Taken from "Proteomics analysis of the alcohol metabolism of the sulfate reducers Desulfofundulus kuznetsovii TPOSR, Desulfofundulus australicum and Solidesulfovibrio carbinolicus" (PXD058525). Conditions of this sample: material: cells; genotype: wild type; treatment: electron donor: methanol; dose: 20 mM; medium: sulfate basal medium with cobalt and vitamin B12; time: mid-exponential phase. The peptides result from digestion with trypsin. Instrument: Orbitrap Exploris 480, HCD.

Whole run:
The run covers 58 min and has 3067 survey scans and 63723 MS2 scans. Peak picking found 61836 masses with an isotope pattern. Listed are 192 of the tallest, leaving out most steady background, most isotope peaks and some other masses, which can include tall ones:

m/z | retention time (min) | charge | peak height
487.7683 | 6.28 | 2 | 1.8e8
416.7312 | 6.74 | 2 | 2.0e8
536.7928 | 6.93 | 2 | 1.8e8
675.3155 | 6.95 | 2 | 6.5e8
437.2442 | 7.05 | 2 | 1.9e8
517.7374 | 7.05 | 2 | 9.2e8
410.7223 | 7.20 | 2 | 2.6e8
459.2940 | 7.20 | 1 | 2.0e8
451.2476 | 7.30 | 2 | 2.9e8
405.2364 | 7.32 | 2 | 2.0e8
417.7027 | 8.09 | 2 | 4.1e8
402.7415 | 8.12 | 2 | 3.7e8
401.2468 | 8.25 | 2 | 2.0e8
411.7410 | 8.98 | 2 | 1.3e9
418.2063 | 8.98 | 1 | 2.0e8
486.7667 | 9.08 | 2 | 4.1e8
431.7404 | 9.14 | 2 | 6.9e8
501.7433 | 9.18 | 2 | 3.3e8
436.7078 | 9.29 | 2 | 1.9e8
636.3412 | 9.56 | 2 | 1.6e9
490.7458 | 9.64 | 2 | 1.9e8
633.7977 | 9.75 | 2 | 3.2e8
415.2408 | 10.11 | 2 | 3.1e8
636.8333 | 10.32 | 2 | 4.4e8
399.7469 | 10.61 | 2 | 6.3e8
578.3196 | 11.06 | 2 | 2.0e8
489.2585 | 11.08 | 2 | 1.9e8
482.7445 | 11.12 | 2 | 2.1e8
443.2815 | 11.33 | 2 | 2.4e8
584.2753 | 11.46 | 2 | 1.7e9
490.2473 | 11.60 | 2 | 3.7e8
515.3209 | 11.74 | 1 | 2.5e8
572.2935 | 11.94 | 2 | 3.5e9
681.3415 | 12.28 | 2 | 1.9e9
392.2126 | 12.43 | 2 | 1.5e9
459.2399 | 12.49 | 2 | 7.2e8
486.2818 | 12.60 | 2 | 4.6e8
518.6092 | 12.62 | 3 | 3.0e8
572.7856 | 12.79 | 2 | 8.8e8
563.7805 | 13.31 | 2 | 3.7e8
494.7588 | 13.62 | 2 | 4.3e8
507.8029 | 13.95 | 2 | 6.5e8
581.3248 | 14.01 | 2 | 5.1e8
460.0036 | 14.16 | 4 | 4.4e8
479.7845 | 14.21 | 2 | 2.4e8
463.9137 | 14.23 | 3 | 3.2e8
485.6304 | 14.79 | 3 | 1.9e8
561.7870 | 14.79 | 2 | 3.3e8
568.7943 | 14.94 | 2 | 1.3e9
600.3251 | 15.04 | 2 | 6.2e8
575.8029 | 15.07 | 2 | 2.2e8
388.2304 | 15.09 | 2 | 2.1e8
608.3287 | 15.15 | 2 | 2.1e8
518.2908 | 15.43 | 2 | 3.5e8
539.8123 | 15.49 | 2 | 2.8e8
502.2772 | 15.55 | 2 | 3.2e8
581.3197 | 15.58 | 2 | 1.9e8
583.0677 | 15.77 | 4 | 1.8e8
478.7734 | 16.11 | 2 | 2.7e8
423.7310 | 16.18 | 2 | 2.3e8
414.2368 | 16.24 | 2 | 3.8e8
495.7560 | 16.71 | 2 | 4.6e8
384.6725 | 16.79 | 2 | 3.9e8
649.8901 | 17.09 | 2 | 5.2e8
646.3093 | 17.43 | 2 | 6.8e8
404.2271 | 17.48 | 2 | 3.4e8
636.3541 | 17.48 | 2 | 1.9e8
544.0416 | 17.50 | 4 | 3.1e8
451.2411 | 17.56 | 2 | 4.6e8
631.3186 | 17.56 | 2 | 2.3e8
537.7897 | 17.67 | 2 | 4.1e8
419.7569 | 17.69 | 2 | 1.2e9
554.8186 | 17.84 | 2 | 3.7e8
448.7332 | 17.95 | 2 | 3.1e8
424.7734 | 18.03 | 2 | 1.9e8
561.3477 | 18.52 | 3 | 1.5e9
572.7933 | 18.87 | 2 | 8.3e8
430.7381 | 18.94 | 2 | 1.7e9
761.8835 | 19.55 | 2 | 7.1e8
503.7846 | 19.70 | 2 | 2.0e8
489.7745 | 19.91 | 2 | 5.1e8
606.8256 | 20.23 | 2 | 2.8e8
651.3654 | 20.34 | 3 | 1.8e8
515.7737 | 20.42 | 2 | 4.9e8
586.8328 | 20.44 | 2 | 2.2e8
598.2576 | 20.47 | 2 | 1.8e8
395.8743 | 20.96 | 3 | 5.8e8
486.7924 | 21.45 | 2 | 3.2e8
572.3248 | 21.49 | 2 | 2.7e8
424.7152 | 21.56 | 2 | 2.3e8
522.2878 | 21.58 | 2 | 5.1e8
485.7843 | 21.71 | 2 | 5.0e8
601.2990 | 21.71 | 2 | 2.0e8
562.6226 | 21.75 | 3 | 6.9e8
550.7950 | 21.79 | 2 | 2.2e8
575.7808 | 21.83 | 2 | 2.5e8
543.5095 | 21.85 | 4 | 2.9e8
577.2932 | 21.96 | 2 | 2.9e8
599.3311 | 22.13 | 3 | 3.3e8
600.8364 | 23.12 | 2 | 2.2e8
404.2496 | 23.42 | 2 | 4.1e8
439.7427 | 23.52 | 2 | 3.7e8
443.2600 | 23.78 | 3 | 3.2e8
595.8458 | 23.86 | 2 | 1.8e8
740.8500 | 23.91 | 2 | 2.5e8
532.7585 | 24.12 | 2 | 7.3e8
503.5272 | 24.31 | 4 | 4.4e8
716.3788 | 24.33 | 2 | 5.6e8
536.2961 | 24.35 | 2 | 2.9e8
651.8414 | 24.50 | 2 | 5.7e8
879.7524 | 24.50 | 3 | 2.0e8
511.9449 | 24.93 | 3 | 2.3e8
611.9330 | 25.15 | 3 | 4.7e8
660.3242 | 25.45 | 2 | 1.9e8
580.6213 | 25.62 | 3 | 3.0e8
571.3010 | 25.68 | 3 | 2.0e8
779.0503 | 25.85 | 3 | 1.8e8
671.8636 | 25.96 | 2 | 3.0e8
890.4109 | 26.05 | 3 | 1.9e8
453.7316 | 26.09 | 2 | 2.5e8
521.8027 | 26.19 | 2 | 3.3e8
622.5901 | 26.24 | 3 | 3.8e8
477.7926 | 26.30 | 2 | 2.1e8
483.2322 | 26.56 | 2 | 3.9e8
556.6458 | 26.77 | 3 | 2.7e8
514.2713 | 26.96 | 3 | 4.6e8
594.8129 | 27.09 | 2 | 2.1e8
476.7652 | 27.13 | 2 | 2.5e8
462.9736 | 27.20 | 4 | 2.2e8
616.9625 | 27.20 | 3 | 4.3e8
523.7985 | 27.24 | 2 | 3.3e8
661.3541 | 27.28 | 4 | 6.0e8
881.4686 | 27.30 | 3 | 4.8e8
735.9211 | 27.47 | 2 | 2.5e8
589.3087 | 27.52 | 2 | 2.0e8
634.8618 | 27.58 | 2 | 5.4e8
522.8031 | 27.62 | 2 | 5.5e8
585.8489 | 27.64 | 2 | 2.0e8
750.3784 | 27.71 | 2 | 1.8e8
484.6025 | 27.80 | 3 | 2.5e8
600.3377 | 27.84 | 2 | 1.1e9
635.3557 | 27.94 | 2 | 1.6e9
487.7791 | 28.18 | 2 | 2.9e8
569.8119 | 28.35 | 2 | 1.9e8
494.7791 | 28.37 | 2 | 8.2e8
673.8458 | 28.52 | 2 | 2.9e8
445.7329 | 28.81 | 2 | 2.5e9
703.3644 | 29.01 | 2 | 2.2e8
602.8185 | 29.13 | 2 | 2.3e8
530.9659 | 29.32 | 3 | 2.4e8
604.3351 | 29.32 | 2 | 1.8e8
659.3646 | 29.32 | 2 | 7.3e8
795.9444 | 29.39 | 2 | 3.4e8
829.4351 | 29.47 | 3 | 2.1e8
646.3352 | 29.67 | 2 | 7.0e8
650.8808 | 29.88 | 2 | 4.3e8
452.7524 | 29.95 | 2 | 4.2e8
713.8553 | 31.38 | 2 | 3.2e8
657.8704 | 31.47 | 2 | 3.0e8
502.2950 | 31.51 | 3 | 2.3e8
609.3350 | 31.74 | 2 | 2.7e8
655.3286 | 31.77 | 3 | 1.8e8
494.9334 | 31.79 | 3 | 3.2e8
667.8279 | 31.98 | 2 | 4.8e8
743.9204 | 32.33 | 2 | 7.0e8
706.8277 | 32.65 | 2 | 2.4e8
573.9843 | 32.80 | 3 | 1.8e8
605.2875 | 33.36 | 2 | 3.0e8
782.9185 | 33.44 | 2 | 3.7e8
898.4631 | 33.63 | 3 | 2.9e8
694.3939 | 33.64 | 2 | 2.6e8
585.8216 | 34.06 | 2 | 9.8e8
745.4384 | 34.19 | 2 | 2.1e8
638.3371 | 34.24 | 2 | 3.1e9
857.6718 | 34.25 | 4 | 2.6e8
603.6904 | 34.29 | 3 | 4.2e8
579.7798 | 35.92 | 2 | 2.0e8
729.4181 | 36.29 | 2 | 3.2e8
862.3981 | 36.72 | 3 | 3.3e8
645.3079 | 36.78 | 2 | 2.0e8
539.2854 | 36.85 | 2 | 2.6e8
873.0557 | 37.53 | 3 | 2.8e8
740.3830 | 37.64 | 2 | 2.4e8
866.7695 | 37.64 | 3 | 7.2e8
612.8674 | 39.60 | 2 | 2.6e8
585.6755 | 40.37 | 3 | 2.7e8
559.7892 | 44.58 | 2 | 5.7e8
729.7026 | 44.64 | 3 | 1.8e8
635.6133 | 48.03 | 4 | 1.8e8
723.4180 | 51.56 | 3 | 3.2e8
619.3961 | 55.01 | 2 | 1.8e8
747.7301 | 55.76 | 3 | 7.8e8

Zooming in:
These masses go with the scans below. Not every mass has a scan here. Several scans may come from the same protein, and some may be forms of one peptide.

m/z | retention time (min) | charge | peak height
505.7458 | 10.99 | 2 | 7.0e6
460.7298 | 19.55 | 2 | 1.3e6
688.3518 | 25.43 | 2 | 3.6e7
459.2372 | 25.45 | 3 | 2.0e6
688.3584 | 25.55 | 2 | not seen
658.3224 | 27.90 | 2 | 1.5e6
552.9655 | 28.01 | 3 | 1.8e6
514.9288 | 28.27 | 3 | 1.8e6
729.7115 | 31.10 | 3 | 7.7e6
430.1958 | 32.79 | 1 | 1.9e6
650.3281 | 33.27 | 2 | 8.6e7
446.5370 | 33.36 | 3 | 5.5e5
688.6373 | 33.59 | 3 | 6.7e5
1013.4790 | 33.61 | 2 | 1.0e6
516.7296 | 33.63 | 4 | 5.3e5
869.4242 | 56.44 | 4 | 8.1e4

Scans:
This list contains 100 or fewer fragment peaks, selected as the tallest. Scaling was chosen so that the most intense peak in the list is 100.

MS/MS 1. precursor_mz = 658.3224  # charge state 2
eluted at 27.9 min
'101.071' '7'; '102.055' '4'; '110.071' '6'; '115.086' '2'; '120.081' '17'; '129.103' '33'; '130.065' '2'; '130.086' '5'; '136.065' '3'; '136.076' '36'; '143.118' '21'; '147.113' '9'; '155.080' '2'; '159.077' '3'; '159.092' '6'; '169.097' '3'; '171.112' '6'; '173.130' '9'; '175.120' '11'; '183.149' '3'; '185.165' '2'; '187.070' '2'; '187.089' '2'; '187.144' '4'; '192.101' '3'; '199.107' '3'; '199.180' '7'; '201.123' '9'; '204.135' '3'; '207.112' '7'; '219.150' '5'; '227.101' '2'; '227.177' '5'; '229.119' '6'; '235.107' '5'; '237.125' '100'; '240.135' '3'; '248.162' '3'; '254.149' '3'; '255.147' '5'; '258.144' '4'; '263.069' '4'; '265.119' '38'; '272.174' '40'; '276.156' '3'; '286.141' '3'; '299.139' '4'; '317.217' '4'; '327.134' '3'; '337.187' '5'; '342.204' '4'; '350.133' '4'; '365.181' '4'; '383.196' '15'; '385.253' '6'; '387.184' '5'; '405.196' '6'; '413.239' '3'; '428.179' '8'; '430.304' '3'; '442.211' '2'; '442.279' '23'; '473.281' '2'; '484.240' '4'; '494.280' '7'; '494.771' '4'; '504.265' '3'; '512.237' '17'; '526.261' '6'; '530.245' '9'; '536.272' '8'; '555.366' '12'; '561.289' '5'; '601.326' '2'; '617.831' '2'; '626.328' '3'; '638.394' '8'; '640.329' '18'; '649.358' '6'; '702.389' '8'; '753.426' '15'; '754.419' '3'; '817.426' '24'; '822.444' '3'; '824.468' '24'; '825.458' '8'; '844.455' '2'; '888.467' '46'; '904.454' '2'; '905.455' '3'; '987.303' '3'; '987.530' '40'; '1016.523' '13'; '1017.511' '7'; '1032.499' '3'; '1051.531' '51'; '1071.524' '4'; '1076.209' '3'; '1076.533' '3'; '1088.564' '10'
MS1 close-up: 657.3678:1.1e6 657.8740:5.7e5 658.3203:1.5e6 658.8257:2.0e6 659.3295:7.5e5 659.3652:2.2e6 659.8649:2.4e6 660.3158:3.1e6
Peak identities: 175.120 -> y1, 272.174 -> y2, 385.253 -> y3, 442.279 -> y4, 555.366 -> y5, 702.389 -> y6, 817.426 -> y7, 888.467 -> y8, 1051.531 -> y9, 526.261 -> y9++, 265.119 -> b2, 428.179 -> b3, 255.147 -> y2-NH3, 753.426 -> y7-CH4SO, 824.468 -> y8-CH4SO, 987.530 -> y9-CH4SO, 237.125 -> a2, 626.328 -> precursor-CH4SO++, 143.118 -> internal LG-CO, 171.112 -> internal LG, 207.112 -> internal YA-CO, 235.107 -> internal YA, 263.069 -> internal DM(ox), 299.139 -> internal YY-CO, 327.134 -> internal YY, 350.133 -> internal YAD, 136.076 -> imm Y
Best candidate: TYYADM(ox)LGIPR - high

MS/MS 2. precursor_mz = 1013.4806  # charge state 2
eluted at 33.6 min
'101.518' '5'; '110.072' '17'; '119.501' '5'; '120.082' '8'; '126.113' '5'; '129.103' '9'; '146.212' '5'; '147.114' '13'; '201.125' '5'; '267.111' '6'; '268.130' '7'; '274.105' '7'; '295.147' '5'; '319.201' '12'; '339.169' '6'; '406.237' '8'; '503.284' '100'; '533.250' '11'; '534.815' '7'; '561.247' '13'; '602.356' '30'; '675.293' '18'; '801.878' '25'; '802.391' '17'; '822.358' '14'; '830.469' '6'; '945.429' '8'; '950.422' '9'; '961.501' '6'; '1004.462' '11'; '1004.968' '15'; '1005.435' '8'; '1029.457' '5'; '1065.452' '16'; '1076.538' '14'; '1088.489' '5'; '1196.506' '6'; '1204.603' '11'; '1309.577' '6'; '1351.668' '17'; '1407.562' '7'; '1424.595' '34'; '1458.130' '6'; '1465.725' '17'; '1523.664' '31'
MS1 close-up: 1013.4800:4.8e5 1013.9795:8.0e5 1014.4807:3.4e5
Peak identities: 147.114 -> y1, 319.201 -> y3, 406.237 -> y4, 503.284 -> y5, 602.356 -> y6, 830.469 -> y8, 961.501 -> y9, 1076.538 -> y10, 1204.603 -> y11, 1351.668 -> y12, 1465.725 -> y13, 801.878 -> y14++, 295.147 -> b2, 561.247 -> b4, 675.293 -> b5, 822.358 -> b6, 950.422 -> b7, 1065.452 -> b8, 1196.506 -> b9, 1309.577 -> b10, 1424.595 -> b11, 1523.664 -> b12, 129.103 -> y1-H2O, 201.125 -> y2-NH3, 1407.562 -> b11-NH3, 1004.462 -> precursor-H2O++, 1004.968 -> precursor-NH3++, 267.111 -> internal EH, 110.072 -> imm H, 120.082 -> imm F
Best candidate: FFEHNFQDMLDVPSTAK - high

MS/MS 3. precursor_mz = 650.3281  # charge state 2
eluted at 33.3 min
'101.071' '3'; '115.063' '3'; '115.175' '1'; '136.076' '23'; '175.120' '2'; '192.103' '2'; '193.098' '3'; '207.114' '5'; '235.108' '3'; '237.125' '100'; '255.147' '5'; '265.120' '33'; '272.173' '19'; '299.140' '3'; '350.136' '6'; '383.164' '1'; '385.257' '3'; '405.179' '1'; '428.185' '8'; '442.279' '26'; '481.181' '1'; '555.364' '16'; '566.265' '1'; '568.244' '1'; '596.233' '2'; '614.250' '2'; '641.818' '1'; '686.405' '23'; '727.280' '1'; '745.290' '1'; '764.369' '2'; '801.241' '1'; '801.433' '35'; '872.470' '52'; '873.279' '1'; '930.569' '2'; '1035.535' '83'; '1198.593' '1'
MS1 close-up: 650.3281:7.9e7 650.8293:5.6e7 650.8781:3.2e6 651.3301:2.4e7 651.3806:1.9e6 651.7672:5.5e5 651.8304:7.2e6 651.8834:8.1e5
Compared with scan 1, the neutral mass is about 15.99 Da lighter. The peaks in common include that scan's b2, b3, y1, y2, y3, y4 and y5. Shifted by that mass: that scan's y6 to 686.405, y7 to 801.433, y8 to 872.470, y9 to 1035.535.
Peak identities: 175.120 -> y1, 272.173 -> y2, 385.257 -> y3, 442.279 -> y4, 555.364 -> y5, 686.405 -> y6, 801.433 -> y7, 872.470 -> y8, 1035.535 -> y9, 1198.593 -> y10, 265.120 -> b2, 428.185 -> b3, 614.250 -> b5, 745.290 -> b6, 255.147 -> y2-NH3, 596.233 -> b5-H2O, 727.280 -> b6-H2O, 237.125 -> a2, 641.818 -> precursor-NH3++, 207.114 -> internal YA-CO, 235.108 -> internal YA, 350.136 -> internal YAD, 481.181 -> internal YADM, 136.076 -> imm Y
Best candidate: TYYADMLGIPR - high

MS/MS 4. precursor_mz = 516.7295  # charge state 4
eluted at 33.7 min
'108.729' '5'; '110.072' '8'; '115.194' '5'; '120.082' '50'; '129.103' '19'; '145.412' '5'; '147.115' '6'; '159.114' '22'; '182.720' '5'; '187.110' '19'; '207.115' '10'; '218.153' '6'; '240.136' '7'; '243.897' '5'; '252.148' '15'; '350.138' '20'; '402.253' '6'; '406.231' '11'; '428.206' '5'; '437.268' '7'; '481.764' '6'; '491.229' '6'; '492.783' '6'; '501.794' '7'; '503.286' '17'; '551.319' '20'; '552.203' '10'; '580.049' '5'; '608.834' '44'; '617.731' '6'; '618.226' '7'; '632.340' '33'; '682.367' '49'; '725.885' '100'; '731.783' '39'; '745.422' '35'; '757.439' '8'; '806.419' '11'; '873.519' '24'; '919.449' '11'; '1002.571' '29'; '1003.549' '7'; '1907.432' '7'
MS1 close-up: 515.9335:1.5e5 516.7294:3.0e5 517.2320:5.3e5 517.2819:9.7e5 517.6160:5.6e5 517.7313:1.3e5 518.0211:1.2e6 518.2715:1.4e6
Peak identities: 147.115 -> y1, 218.153 -> y2, 406.231 -> y4, 503.286 -> y5, 252.148 -> y5++, 552.203 -> b8++, 617.731 -> b9++, 731.783 -> b11++, 129.103 -> y1-H2O, 110.072 -> imm H, 120.082 -> imm F
Best candidate: FFEHNFQDMLDVPSTAK with a potassium ion in place of a proton (+37.956 Da); the site is not settled - low

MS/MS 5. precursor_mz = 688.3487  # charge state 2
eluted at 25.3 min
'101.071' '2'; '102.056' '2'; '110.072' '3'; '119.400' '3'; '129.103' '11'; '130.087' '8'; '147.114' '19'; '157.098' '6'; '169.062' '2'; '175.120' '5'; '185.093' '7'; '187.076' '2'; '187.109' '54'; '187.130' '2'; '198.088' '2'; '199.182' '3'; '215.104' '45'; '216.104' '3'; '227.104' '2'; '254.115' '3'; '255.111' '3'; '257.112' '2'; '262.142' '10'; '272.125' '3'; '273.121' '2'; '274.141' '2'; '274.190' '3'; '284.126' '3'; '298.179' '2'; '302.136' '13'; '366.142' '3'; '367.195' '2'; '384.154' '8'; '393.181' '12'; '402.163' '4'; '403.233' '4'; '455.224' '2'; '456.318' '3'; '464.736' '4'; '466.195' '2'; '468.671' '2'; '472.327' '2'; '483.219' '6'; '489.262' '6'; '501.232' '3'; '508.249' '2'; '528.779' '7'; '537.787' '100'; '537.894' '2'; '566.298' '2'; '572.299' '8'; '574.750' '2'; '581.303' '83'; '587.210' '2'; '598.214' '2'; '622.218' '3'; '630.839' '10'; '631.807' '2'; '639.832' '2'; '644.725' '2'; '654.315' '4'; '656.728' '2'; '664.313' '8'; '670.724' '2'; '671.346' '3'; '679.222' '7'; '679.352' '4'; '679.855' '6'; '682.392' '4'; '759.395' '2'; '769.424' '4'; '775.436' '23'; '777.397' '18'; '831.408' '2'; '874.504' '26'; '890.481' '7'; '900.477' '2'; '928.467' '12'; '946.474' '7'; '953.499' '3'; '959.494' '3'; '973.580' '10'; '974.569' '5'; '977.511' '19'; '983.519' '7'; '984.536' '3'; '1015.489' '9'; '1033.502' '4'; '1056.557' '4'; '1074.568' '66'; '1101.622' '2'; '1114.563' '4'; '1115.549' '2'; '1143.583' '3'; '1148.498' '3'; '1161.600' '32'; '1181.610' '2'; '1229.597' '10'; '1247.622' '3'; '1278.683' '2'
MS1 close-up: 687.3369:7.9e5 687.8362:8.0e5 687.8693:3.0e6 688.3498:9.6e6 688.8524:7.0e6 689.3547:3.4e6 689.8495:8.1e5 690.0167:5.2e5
Peak identities: 147.114 -> y1, 262.142 -> y2, 393.181 -> y3, 664.313 -> y5, 777.397 -> y6, 890.481 -> y7, 977.511 -> y8, 489.262 -> y8++, 1074.568 -> y9, 537.787 -> y9++, 1161.600 -> y10, 581.303 -> y10++, 630.839 -> y11++, 215.104 -> b2, 302.136 -> b3, 983.519 -> b9, 1114.563 -> b10, 1229.597 -> b11, 129.103 -> y1-H2O, 130.087 -> y1-NH3, 959.494 -> y8-H2O, 1056.557 -> y9-H2O, 528.779 -> y9-H2O++, 1143.583 -> y10-H2O, 572.299 -> y10-H2O++, 284.126 -> b3-H2O, 187.109 -> a2, 274.141 -> a3, 679.352 -> precursor-H2O++, 157.098 -> internal SP-CO, 185.093 -> internal SP, 254.115 -> internal SPS-H2O, 272.125 -> internal SPS, 298.179 -> internal PSI, 682.392 -> internal PSIIRD, 679.855 -> precursor-H2O++ isotope
Best candidate: DVSPSIIRDMDK - high
Likely also present: EGSQVVSSELLAR, 2+, precursor 687.87. Ions: 175.120 -> y1, 402.163 -> b4, 472.327 -> y4, 501.232 -> b5, 775.436 -> y7, 874.504 -> y8

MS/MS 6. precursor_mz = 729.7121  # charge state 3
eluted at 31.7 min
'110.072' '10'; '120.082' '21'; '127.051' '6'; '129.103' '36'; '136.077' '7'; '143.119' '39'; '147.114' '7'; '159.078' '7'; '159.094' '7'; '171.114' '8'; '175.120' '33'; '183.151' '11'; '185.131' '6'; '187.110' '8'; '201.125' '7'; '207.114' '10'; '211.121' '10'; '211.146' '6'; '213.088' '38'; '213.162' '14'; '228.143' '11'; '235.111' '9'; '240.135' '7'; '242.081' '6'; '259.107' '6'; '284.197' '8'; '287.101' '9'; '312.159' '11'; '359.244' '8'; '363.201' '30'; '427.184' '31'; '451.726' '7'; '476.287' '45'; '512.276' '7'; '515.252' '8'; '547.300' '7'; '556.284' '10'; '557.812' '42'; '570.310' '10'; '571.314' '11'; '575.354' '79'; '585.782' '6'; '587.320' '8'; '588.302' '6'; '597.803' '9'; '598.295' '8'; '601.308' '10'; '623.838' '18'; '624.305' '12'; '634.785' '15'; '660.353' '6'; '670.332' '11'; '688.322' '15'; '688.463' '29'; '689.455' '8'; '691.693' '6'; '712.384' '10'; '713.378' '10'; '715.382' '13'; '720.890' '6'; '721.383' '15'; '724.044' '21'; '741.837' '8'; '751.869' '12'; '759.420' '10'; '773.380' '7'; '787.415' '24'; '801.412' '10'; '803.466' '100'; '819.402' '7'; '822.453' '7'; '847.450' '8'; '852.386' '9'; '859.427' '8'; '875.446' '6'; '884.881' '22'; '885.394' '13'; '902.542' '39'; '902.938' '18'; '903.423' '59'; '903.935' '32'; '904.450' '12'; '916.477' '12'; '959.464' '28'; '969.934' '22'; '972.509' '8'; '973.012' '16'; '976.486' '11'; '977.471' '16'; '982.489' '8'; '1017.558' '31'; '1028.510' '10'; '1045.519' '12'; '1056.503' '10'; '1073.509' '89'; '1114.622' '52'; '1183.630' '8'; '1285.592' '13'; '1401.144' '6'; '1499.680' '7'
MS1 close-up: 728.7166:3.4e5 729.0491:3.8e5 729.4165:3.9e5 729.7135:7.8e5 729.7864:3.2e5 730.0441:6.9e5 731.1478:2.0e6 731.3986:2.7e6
Peak identities: 175.120 -> y1, 363.201 -> y3, 476.287 -> y4, 575.354 -> y5, 803.466 -> y7, 902.542 -> y8, 1017.558 -> y9, 1114.622 -> y10, 557.812 -> y10++, 228.143 -> b2, 601.308 -> b5, 787.415 -> b7, 451.726 -> b8++, 959.464 -> b9, 1073.509 -> b10, 585.782 -> b11++, 1285.592 -> b12, 1499.680 -> b14, 211.121 -> b2-NH3, 670.332 -> b6-H2O, 634.785 -> b12-NH3++, 741.837 -> b14-NH3++, 904.450 -> b17-NH3++, 759.420 -> a7, 1045.519 -> a10, 724.044 -> precursor-NH3+++, 187.110 -> internal SV, 201.125 -> internal IS, 207.114 -> internal FS-CO, 213.088 -> internal PD, 213.162 -> internal IV, 235.111 -> internal FS, 287.101 -> internal DGN, 312.159 -> internal PDV, 427.184 -> internal PDVD, 120.082 -> imm F
Best candidate: ARPEFSVDGNPDVDIVISTR - high

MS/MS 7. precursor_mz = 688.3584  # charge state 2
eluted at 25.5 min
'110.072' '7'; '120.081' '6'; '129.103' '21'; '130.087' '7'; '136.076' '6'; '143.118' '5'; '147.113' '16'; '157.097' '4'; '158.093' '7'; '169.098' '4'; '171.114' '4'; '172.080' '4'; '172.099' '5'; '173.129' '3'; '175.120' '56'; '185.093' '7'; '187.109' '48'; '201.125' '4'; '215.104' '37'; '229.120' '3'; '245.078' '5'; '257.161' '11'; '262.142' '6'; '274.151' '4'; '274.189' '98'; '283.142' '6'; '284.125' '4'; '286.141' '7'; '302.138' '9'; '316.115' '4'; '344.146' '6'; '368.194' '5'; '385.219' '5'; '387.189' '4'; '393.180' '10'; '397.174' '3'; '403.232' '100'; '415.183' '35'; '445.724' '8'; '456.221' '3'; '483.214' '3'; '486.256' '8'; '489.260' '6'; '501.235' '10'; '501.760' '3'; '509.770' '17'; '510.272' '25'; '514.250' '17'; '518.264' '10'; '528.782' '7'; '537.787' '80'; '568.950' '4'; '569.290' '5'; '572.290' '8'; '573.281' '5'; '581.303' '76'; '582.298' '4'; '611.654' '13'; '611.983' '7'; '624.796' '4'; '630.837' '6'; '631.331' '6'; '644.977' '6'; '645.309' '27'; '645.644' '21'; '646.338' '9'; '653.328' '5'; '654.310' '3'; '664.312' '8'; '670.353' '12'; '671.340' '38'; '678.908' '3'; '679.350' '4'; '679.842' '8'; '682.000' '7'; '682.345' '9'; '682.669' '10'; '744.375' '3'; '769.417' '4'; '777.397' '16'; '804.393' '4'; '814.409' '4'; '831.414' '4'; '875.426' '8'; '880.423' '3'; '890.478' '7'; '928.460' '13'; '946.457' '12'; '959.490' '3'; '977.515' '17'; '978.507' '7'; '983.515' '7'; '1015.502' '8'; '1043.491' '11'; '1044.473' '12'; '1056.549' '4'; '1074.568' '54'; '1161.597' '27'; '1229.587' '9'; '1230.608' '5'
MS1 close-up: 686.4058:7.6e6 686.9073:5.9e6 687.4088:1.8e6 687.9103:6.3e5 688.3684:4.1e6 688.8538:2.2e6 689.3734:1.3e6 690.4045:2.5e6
The same precursor as scan 5 and at about the same time. The peaks in common include that scan's y7, y8, y8++, y9, y9++, y10, y10++ and y11++.
Peak identities: 147.113 -> y1, 262.142 -> y2, 393.180 -> y3, 664.312 -> y5, 777.397 -> y6, 890.478 -> y7, 977.515 -> y8, 489.260 -> y8++, 1074.568 -> y9, 537.787 -> y9++, 1161.597 -> y10, 581.303 -> y10++, 630.837 -> y11++, 215.104 -> b2, 302.138 -> b3, 983.515 -> b9, 1229.587 -> b11, 129.103 -> y1-H2O, 130.087 -> y1-NH3, 1056.549 -> y9-H2O, 528.782 -> y9-H2O++, 284.125 -> b3-H2O, 187.109 -> a2, 679.350 -> precursor-H2O++, 679.842 -> precursor-NH3++, 385.219 -> internal IRD
Best candidate: DVSPSIIRDMDK - fairly high

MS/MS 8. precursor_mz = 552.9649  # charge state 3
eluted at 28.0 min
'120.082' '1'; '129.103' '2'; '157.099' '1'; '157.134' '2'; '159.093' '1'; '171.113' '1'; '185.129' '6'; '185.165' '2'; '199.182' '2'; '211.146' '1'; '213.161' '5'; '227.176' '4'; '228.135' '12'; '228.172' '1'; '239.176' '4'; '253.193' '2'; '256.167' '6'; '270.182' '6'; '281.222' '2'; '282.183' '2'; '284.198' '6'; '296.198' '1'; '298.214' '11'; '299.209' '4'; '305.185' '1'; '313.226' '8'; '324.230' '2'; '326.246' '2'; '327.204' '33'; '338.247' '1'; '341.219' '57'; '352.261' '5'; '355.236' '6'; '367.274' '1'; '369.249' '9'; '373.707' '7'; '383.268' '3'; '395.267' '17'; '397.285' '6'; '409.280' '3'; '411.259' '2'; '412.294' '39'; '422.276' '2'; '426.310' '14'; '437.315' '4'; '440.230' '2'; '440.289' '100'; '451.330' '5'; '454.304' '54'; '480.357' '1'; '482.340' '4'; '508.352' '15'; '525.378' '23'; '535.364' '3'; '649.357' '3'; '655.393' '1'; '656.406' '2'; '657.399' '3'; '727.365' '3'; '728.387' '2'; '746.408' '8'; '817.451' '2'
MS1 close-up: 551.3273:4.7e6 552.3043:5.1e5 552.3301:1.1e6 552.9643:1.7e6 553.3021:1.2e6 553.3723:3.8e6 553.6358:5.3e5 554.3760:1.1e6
Peak identities: 305.185 -> y3, 649.357 -> y7, 746.408 -> y8, 373.707 -> y8++, 817.451 -> y9, 256.167 -> b3, 727.365 -> b8, 129.103 -> y1-H2O, 228.172 -> a3
Best candidate: AALGEDLGIAPGTSVTGK - fairly high

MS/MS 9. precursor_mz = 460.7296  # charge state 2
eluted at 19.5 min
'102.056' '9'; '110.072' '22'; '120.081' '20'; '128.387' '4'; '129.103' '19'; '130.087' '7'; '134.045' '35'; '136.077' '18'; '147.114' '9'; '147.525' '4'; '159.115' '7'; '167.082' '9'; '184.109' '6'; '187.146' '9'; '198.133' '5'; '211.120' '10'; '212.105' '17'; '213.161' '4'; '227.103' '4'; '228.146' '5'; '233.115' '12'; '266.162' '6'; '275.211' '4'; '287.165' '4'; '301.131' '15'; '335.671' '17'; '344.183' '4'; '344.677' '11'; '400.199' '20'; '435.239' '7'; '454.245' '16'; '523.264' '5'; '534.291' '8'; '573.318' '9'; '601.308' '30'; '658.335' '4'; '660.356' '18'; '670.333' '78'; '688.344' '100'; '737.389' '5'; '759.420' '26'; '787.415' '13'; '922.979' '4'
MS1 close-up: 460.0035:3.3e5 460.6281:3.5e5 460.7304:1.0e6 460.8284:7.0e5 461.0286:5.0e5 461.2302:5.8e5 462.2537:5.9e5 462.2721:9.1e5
Against scan 6, the neutral mass is about 1266.67 Da lighter. Shared peaks include scan 6's b2, b5 and b7.
Peak identities: 134.045 -> y1, 233.115 -> y2, 228.146 -> b2, 454.245 -> b4, 601.308 -> b5, 688.344 -> b6, 344.677 -> b6++, 787.415 -> b7, 211.120 -> b2-NH3, 670.333 -> b6-H2O, 335.671 -> b6-H2O++, 573.318 -> a5, 759.420 -> a7, 227.103 -> internal PE, 102.056 -> imm E, 120.081 -> imm F
Best candidate: ARPEFSVD - high

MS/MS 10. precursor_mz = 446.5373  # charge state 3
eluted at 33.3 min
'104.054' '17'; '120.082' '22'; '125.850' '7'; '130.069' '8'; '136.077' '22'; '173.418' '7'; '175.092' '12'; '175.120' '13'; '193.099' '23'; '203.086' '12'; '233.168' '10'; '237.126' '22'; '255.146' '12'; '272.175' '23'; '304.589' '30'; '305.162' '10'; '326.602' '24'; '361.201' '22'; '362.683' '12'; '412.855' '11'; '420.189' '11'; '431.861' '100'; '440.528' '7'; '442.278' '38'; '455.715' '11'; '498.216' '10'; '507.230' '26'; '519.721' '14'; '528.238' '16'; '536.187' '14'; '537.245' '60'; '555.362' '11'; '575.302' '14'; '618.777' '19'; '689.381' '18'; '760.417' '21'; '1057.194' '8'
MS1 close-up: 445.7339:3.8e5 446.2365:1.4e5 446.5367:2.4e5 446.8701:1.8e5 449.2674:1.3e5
Compared with scan 3, the neutral mass is about 37.95 Da heavier. Shared peaks include that scan's y1, y2, y4 and y5.
Peak identities: 175.120 -> y1, 272.175 -> y2, 442.278 -> y4, 555.362 -> y5, 420.189 -> y7++, 455.715 -> y8++, 537.245 -> y9++, 618.777 -> y10++, 412.855 -> y10+++, 255.146 -> y2-NH3, 528.238 -> y9-H2O++, 237.126 -> a2, 440.528 -> precursor-H2O+++, 104.054 -> imm M, 136.077 -> imm Y
Best candidate: TYYADMLGIPR with a calcium ion in place of two protons (+37.947 Da); the site is not settled - fairly high

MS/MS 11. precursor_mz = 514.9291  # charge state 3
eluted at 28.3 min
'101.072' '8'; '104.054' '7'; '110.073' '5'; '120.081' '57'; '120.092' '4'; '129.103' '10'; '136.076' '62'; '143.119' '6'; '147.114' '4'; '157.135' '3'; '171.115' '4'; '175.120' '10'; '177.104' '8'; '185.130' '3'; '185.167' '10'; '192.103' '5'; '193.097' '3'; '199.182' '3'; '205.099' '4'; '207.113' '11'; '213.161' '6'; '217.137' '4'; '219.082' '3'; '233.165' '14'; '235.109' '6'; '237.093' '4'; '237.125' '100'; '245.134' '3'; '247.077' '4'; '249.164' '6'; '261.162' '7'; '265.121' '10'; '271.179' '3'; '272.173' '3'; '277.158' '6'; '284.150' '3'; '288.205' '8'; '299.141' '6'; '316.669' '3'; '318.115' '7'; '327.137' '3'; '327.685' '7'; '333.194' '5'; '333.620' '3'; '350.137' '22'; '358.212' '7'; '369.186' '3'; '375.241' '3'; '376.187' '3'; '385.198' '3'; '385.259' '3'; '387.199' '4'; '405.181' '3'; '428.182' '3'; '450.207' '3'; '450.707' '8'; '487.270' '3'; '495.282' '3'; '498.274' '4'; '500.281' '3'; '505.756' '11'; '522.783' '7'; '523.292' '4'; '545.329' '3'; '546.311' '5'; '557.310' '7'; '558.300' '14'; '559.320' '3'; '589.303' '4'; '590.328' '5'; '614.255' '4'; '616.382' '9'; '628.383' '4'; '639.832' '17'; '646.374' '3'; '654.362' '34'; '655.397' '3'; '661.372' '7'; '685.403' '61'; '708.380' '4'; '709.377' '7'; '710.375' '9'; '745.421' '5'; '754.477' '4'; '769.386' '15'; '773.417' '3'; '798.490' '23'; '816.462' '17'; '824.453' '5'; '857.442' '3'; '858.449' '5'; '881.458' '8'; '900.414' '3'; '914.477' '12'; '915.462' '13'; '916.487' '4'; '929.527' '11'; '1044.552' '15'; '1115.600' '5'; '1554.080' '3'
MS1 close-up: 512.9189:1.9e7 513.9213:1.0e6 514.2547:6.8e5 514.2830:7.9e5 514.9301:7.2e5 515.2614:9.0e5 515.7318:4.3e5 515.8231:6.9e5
Relative to scan 3, the neutral mass is about 243.12 Da heavier. Recurring here: scan 3's b2, b3 and b5. Shifted by that mass: scan 3's y3 to 628.383 (y5 here), y4 to 685.403 (y6 here), y5 to 798.490 (y7 here), y6 to 929.527 (y8 here), y7 to 1044.552 (y9 here).
Peak identities: 147.114 -> y1, 628.383 -> y5, 685.403 -> y6, 798.490 -> y7, 929.527 -> y8, 1044.552 -> y9, 522.783 -> y9++, 1115.600 -> y10, 558.300 -> y10++, 639.832 -> y11++, 265.121 -> b2, 428.182 -> b3, 614.255 -> b5, 129.103 -> y1-H2O, 498.274 -> y4-NH3, 237.125 -> a2, 318.115 -> internal ADM, 350.137 -> internal YAD, 104.054 -> imm M, 136.076 -> imm Y
Best candidate: TYYADMLGIPRDK - high
Likely also present: FLDPGDLPR, 2+, precursor 515.28. Ions: 175.120 -> y1, 261.162 -> b2, 272.173 -> y2, 376.187 -> b3, 385.259 -> y3, 557.310 -> y5, 654.362 -> y6, 769.386 -> y7

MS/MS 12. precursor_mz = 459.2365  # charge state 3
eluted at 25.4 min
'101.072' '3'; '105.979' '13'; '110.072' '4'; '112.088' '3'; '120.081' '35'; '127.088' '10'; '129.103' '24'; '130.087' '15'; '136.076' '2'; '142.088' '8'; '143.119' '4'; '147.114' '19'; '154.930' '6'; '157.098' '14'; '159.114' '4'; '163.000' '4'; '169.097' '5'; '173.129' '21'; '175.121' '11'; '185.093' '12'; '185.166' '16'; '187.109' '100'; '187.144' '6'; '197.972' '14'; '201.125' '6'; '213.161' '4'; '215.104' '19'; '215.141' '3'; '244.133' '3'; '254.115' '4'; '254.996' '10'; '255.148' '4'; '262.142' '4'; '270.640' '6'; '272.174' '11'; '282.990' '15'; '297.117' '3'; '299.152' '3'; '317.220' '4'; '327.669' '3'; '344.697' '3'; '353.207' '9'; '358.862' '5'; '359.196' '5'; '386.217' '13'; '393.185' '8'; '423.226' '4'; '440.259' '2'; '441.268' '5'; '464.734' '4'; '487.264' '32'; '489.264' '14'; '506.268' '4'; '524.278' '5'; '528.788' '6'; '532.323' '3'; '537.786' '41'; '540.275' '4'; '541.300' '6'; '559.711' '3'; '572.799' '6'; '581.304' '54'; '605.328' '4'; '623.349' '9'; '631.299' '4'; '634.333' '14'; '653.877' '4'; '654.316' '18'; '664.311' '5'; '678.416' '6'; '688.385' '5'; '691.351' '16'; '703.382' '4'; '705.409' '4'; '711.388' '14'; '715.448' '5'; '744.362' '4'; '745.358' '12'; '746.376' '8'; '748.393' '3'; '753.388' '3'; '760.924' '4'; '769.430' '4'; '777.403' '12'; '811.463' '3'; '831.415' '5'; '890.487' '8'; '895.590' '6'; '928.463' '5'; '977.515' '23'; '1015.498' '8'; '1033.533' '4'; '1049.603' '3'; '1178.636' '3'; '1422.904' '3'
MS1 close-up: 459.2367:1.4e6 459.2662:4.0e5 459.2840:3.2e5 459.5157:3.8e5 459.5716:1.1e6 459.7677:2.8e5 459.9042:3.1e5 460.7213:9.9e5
The same neutral mass as scan 5, in a different charge state and at about the same time. Shared peaks include scan 5's y3, y5, y6, y7, y8, y8++, y9++ and y10++.
Peak identities: 147.114 -> y1, 262.142 -> y2, 393.185 -> y3, 664.311 -> y5, 777.403 -> y6, 890.487 -> y7, 977.515 -> y8, 489.264 -> y8++, 537.786 -> y9++, 358.862 -> y9+++, 581.304 -> y10++, 215.104 -> b2, 129.103 -> y1-H2O, 130.087 -> y1-NH3, 244.133 -> y2-H2O, 528.788 -> y9-H2O++, 572.799 -> y10-NH3++, 187.109 -> a2, 112.088 -> imm R-NH3, 359.196 -> y9+++ isotope
Best candidate: DVSPSIIRDMDK - high

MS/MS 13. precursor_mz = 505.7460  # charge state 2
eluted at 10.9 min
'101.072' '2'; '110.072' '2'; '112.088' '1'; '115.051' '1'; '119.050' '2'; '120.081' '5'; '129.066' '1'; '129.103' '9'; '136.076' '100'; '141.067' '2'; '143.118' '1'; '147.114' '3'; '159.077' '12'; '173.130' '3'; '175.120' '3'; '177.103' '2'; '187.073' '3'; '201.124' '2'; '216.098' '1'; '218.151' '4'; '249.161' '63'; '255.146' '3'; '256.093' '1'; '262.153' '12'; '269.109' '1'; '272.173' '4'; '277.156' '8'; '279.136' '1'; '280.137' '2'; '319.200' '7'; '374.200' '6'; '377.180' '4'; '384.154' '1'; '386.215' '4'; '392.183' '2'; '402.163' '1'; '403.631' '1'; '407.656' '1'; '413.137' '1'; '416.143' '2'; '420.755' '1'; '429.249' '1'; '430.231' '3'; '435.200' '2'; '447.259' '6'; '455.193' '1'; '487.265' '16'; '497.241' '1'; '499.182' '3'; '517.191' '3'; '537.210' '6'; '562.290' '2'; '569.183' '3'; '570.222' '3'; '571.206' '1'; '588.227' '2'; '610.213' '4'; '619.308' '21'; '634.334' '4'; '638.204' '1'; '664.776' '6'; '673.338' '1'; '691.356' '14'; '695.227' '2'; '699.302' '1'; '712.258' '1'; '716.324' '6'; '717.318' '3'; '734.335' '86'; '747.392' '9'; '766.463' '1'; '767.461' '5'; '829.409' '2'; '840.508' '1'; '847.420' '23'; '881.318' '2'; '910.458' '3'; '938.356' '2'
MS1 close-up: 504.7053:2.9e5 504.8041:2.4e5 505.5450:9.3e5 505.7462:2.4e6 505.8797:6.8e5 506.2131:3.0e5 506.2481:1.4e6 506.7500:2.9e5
Peak identities: 147.114 -> y1, 218.151 -> y2, 319.200 -> y3, 447.259 -> y4, 562.290 -> y5, 619.308 -> y6, 734.335 -> y7, 847.420 -> y8, 277.156 -> b2, 392.183 -> b3, 129.103 -> y1-H2O, 201.124 -> y2-NH3, 429.249 -> y4-H2O, 430.231 -> y4-NH3, 716.324 -> y7-H2O, 829.409 -> y8-H2O, 249.161 -> a2, 402.163 -> internal GDQT, 416.143 -> internal N(deam)GDQ, 101.072 -> imm Q, 136.076 -> imm Y
Best candidate: YLN(deam)GDQTAK - high

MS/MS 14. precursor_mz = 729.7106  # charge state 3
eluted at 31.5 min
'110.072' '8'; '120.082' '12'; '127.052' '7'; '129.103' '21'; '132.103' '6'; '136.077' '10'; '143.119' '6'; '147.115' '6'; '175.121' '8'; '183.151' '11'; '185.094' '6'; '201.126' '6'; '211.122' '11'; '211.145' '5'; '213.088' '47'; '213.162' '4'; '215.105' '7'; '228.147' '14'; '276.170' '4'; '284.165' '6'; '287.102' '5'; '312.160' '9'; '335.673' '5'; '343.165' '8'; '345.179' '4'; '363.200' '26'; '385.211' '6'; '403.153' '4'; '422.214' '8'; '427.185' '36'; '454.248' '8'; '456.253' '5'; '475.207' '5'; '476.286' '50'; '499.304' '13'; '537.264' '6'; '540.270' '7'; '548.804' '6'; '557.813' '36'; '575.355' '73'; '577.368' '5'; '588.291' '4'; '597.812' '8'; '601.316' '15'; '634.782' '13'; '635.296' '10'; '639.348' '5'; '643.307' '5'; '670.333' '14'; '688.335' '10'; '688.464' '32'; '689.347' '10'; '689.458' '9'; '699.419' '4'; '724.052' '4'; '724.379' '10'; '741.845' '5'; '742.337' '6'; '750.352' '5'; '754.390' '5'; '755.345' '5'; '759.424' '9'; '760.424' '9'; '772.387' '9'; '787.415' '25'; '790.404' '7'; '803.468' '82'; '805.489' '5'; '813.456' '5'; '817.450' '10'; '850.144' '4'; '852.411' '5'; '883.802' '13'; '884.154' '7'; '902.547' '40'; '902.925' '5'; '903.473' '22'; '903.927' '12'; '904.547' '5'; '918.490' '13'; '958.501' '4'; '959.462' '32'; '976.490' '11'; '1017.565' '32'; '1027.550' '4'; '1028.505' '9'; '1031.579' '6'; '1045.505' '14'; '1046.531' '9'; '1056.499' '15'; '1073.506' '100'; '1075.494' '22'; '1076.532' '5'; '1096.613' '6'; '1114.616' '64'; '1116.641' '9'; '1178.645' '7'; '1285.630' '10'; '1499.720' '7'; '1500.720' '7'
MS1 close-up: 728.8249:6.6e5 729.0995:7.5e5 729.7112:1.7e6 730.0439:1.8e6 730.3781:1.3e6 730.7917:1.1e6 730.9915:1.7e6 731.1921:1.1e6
The same precursor as scan 6 and at about the same time. Shared peaks include scan 6's y3, y4, y5, y7, y8, y9, y10 and y10++.
Peak identities: 175.121 -> y1, 276.170 -> y2, 363.200 -> y3, 476.286 -> y4, 575.355 -> y5, 803.468 -> y7, 902.547 -> y8, 1017.565 -> y9, 1114.616 -> y10, 557.813 -> y10++, 228.147 -> b2, 454.248 -> b4, 601.316 -> b5, 688.335 -> b6, 787.415 -> b7, 959.462 -> b9, 1073.506 -> b10, 537.264 -> b10++, 643.307 -> b12++, 750.352 -> b14++, 1096.613 -> y10-H2O, 548.804 -> y10-H2O++, 211.122 -> b2-NH3, 670.333 -> b6-H2O, 335.673 -> b6-H2O++, 385.211 -> b7-H2O++, 1056.499 -> b10-NH3, 634.782 -> b12-NH3++, 741.845 -> b14-NH3++, 759.424 -> a7, 185.094 -> internal PD-CO, 201.126 -> internal IS, 213.088 -> internal PD, 213.162 -> internal IV, 215.105 -> internal VD, 287.102 -> internal DGN, 312.160 -> internal PDV, 427.185 -> internal PDVD, 540.270 -> internal PDVDI, 120.082 -> imm F
Best candidate: ARPEFSVDGNPDVDIVISTR - high
Likely also present: AEHHLTTPITDADVEKLKTGDVVFITGHIYTAR, 5+, precursor 730.59. Ions: 475.207 -> b4, 588.291 -> b5, 918.490 -> y8, 1178.645 -> y10

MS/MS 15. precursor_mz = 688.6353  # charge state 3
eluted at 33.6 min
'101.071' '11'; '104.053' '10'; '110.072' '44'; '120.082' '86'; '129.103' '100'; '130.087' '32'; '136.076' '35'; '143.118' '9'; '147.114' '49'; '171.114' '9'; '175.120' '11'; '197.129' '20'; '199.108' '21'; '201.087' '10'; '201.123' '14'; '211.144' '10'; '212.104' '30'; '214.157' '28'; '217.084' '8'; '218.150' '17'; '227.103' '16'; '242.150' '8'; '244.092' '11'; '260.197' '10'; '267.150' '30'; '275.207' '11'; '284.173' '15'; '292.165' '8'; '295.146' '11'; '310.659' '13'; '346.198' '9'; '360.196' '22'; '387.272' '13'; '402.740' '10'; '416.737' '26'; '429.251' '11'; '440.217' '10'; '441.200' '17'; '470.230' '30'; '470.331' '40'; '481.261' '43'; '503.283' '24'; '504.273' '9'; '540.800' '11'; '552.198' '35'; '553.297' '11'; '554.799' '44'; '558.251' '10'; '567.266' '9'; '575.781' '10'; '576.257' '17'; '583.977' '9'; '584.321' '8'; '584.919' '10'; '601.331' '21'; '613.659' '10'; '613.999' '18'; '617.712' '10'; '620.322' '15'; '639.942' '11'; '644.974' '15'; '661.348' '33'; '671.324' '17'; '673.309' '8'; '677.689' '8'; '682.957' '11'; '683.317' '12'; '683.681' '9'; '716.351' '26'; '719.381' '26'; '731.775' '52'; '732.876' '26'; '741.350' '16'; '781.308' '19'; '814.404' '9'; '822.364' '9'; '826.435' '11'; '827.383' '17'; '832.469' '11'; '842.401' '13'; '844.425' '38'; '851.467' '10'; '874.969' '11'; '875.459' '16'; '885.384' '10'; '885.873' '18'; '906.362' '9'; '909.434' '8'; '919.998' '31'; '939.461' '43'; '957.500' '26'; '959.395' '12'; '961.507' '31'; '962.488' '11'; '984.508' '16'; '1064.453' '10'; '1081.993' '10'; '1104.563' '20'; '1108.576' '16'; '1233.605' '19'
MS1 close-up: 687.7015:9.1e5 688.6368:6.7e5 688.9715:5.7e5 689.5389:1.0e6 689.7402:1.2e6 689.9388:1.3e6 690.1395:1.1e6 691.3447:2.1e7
Compared with scan 2, this peptide measures about 37.94 Da heavier. Recurring here: that scan's b2, b6, y1, y5 and y9.
Peak identities: 147.114 -> y1, 218.150 -> y2, 503.283 -> y5, 961.507 -> y9, 481.261 -> y9++, 885.384 -> y15++, 295.146 -> b2, 822.364 -> b6, 552.198 -> b8++, 617.712 -> b9++, 731.775 -> b11++, 781.308 -> b12++, 959.395 -> b16++, 129.103 -> y1-H2O, 130.087 -> y1-NH3, 201.123 -> y2-NH3, 267.150 -> a2, 682.957 -> precursor-NH3+++, 101.071 -> imm Q, 104.053 -> imm M, 110.072 -> imm H, 120.082 -> imm F
Best candidate: FFEHNFQDMLDVPSTAK plus a calcium ion in place of two protons (+37.947 Da), site not determined - fairly high

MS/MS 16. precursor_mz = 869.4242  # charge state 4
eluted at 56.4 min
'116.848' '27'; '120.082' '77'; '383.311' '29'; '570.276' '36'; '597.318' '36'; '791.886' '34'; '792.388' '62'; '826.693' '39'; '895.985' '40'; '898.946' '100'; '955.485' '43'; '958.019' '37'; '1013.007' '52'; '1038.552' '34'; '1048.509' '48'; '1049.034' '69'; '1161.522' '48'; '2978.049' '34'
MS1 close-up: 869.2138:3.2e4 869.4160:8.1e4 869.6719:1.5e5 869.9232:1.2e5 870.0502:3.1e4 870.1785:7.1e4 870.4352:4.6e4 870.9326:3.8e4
Peak identities: 597.318 -> y10++, 791.886 -> y13++, 898.946 -> y15++, 955.485 -> y16++, 1013.007 -> y17++, 1048.509 -> y18++, 570.276 -> b5, 1161.522 -> b10, 120.082 -> imm F, 792.388 -> y13++ isotope
Best candidate: LGFDHIFDTDFAADLTIMEEGSEFLDRLTR - fairly high

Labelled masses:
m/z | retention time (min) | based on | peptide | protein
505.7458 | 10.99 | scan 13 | YLN(deam)GDQTAK | NADH:ubiquinone oxidoreductase (A0A4V0YQC9)
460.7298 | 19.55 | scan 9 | ARPEFSVD | NADH:ubiquinone oxidoreductase (A0A4V0YQC9)
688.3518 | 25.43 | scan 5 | DVSPSIIRDMDK | NADH:ubiquinone oxidoreductase (A0A4V0YQC9)
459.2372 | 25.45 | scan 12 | DVSPSIIRDMDK | NADH:ubiquinone oxidoreductase (A0A4V0YQC9)
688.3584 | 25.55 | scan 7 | DVSPSIIRDMDK | NADH:ubiquinone oxidoreductase (A0A4V0YQC9)
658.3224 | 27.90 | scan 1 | TYYADM(ox)LGIPR | NADH:ubiquinone oxidoreductase (A0A4V0YQC9)
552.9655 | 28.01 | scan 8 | AALGEDLGIAPGTSVTGK | NADH:ubiquinone oxidoreductase (A0A4V0YQC9)
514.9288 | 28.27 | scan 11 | TYYADMLGIPRDK | NADH:ubiquinone oxidoreductase (A0A4V0YQC9)
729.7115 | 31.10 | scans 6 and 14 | ARPEFSVDGNPDVDIVISTR | NADH:ubiquinone oxidoreductase (A0A4V0YQC9)
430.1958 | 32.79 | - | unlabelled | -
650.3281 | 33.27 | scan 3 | TYYADMLGIPR | NADH:ubiquinone oxidoreductase (A0A4V0YQC9)
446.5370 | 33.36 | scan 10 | TYYADMLGIPR, carrying a calcium ion in place of two protons (+37.947 Da) at an undetermined site | NADH:ubiquinone oxidoreductase (A0A4V0YQC9)
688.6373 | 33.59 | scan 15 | FFEHNFQDMLDVPSTAK and a calcium ion in place of two protons (+37.947 Da), position not fixed by the fragments | NADH:ubiquinone oxidoreductase (A0A4V0YQC9)
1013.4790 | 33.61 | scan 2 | FFEHNFQDMLDVPSTAK | NADH:ubiquinone oxidoreductase (A0A4V0YQC9)
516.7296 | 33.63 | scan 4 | FFEHNFQDMLDVPSTAK and a potassium ion in place of a proton (+37.956 Da), position not fixed by the fragments (only a guess) | NADH:ubiquinone oxidoreductase (A0A4V0YQC9), if the peptide is right
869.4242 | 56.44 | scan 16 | LGFDHIFDTDFAADLTIMEEGSEFLDRLTR | NADH:ubiquinone oxidoreductase (A0A4V0YQC9)

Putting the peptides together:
- Scans 1, 2, 3, 5, 6, 7, 8, 9, 10, 11, 12, 13, 14, 15 and 16: 9 peptides of NADH:ubiquinone oxidoreductase (C3Y92_00840, A0A4V0YQC9, Solidesulfovibrio carbinolicus). These scans cover residues 141-152, 241-258, 266-304, 318-334, 346-358 and 375-394 of its 585 residues. Scan 4 may belong here too.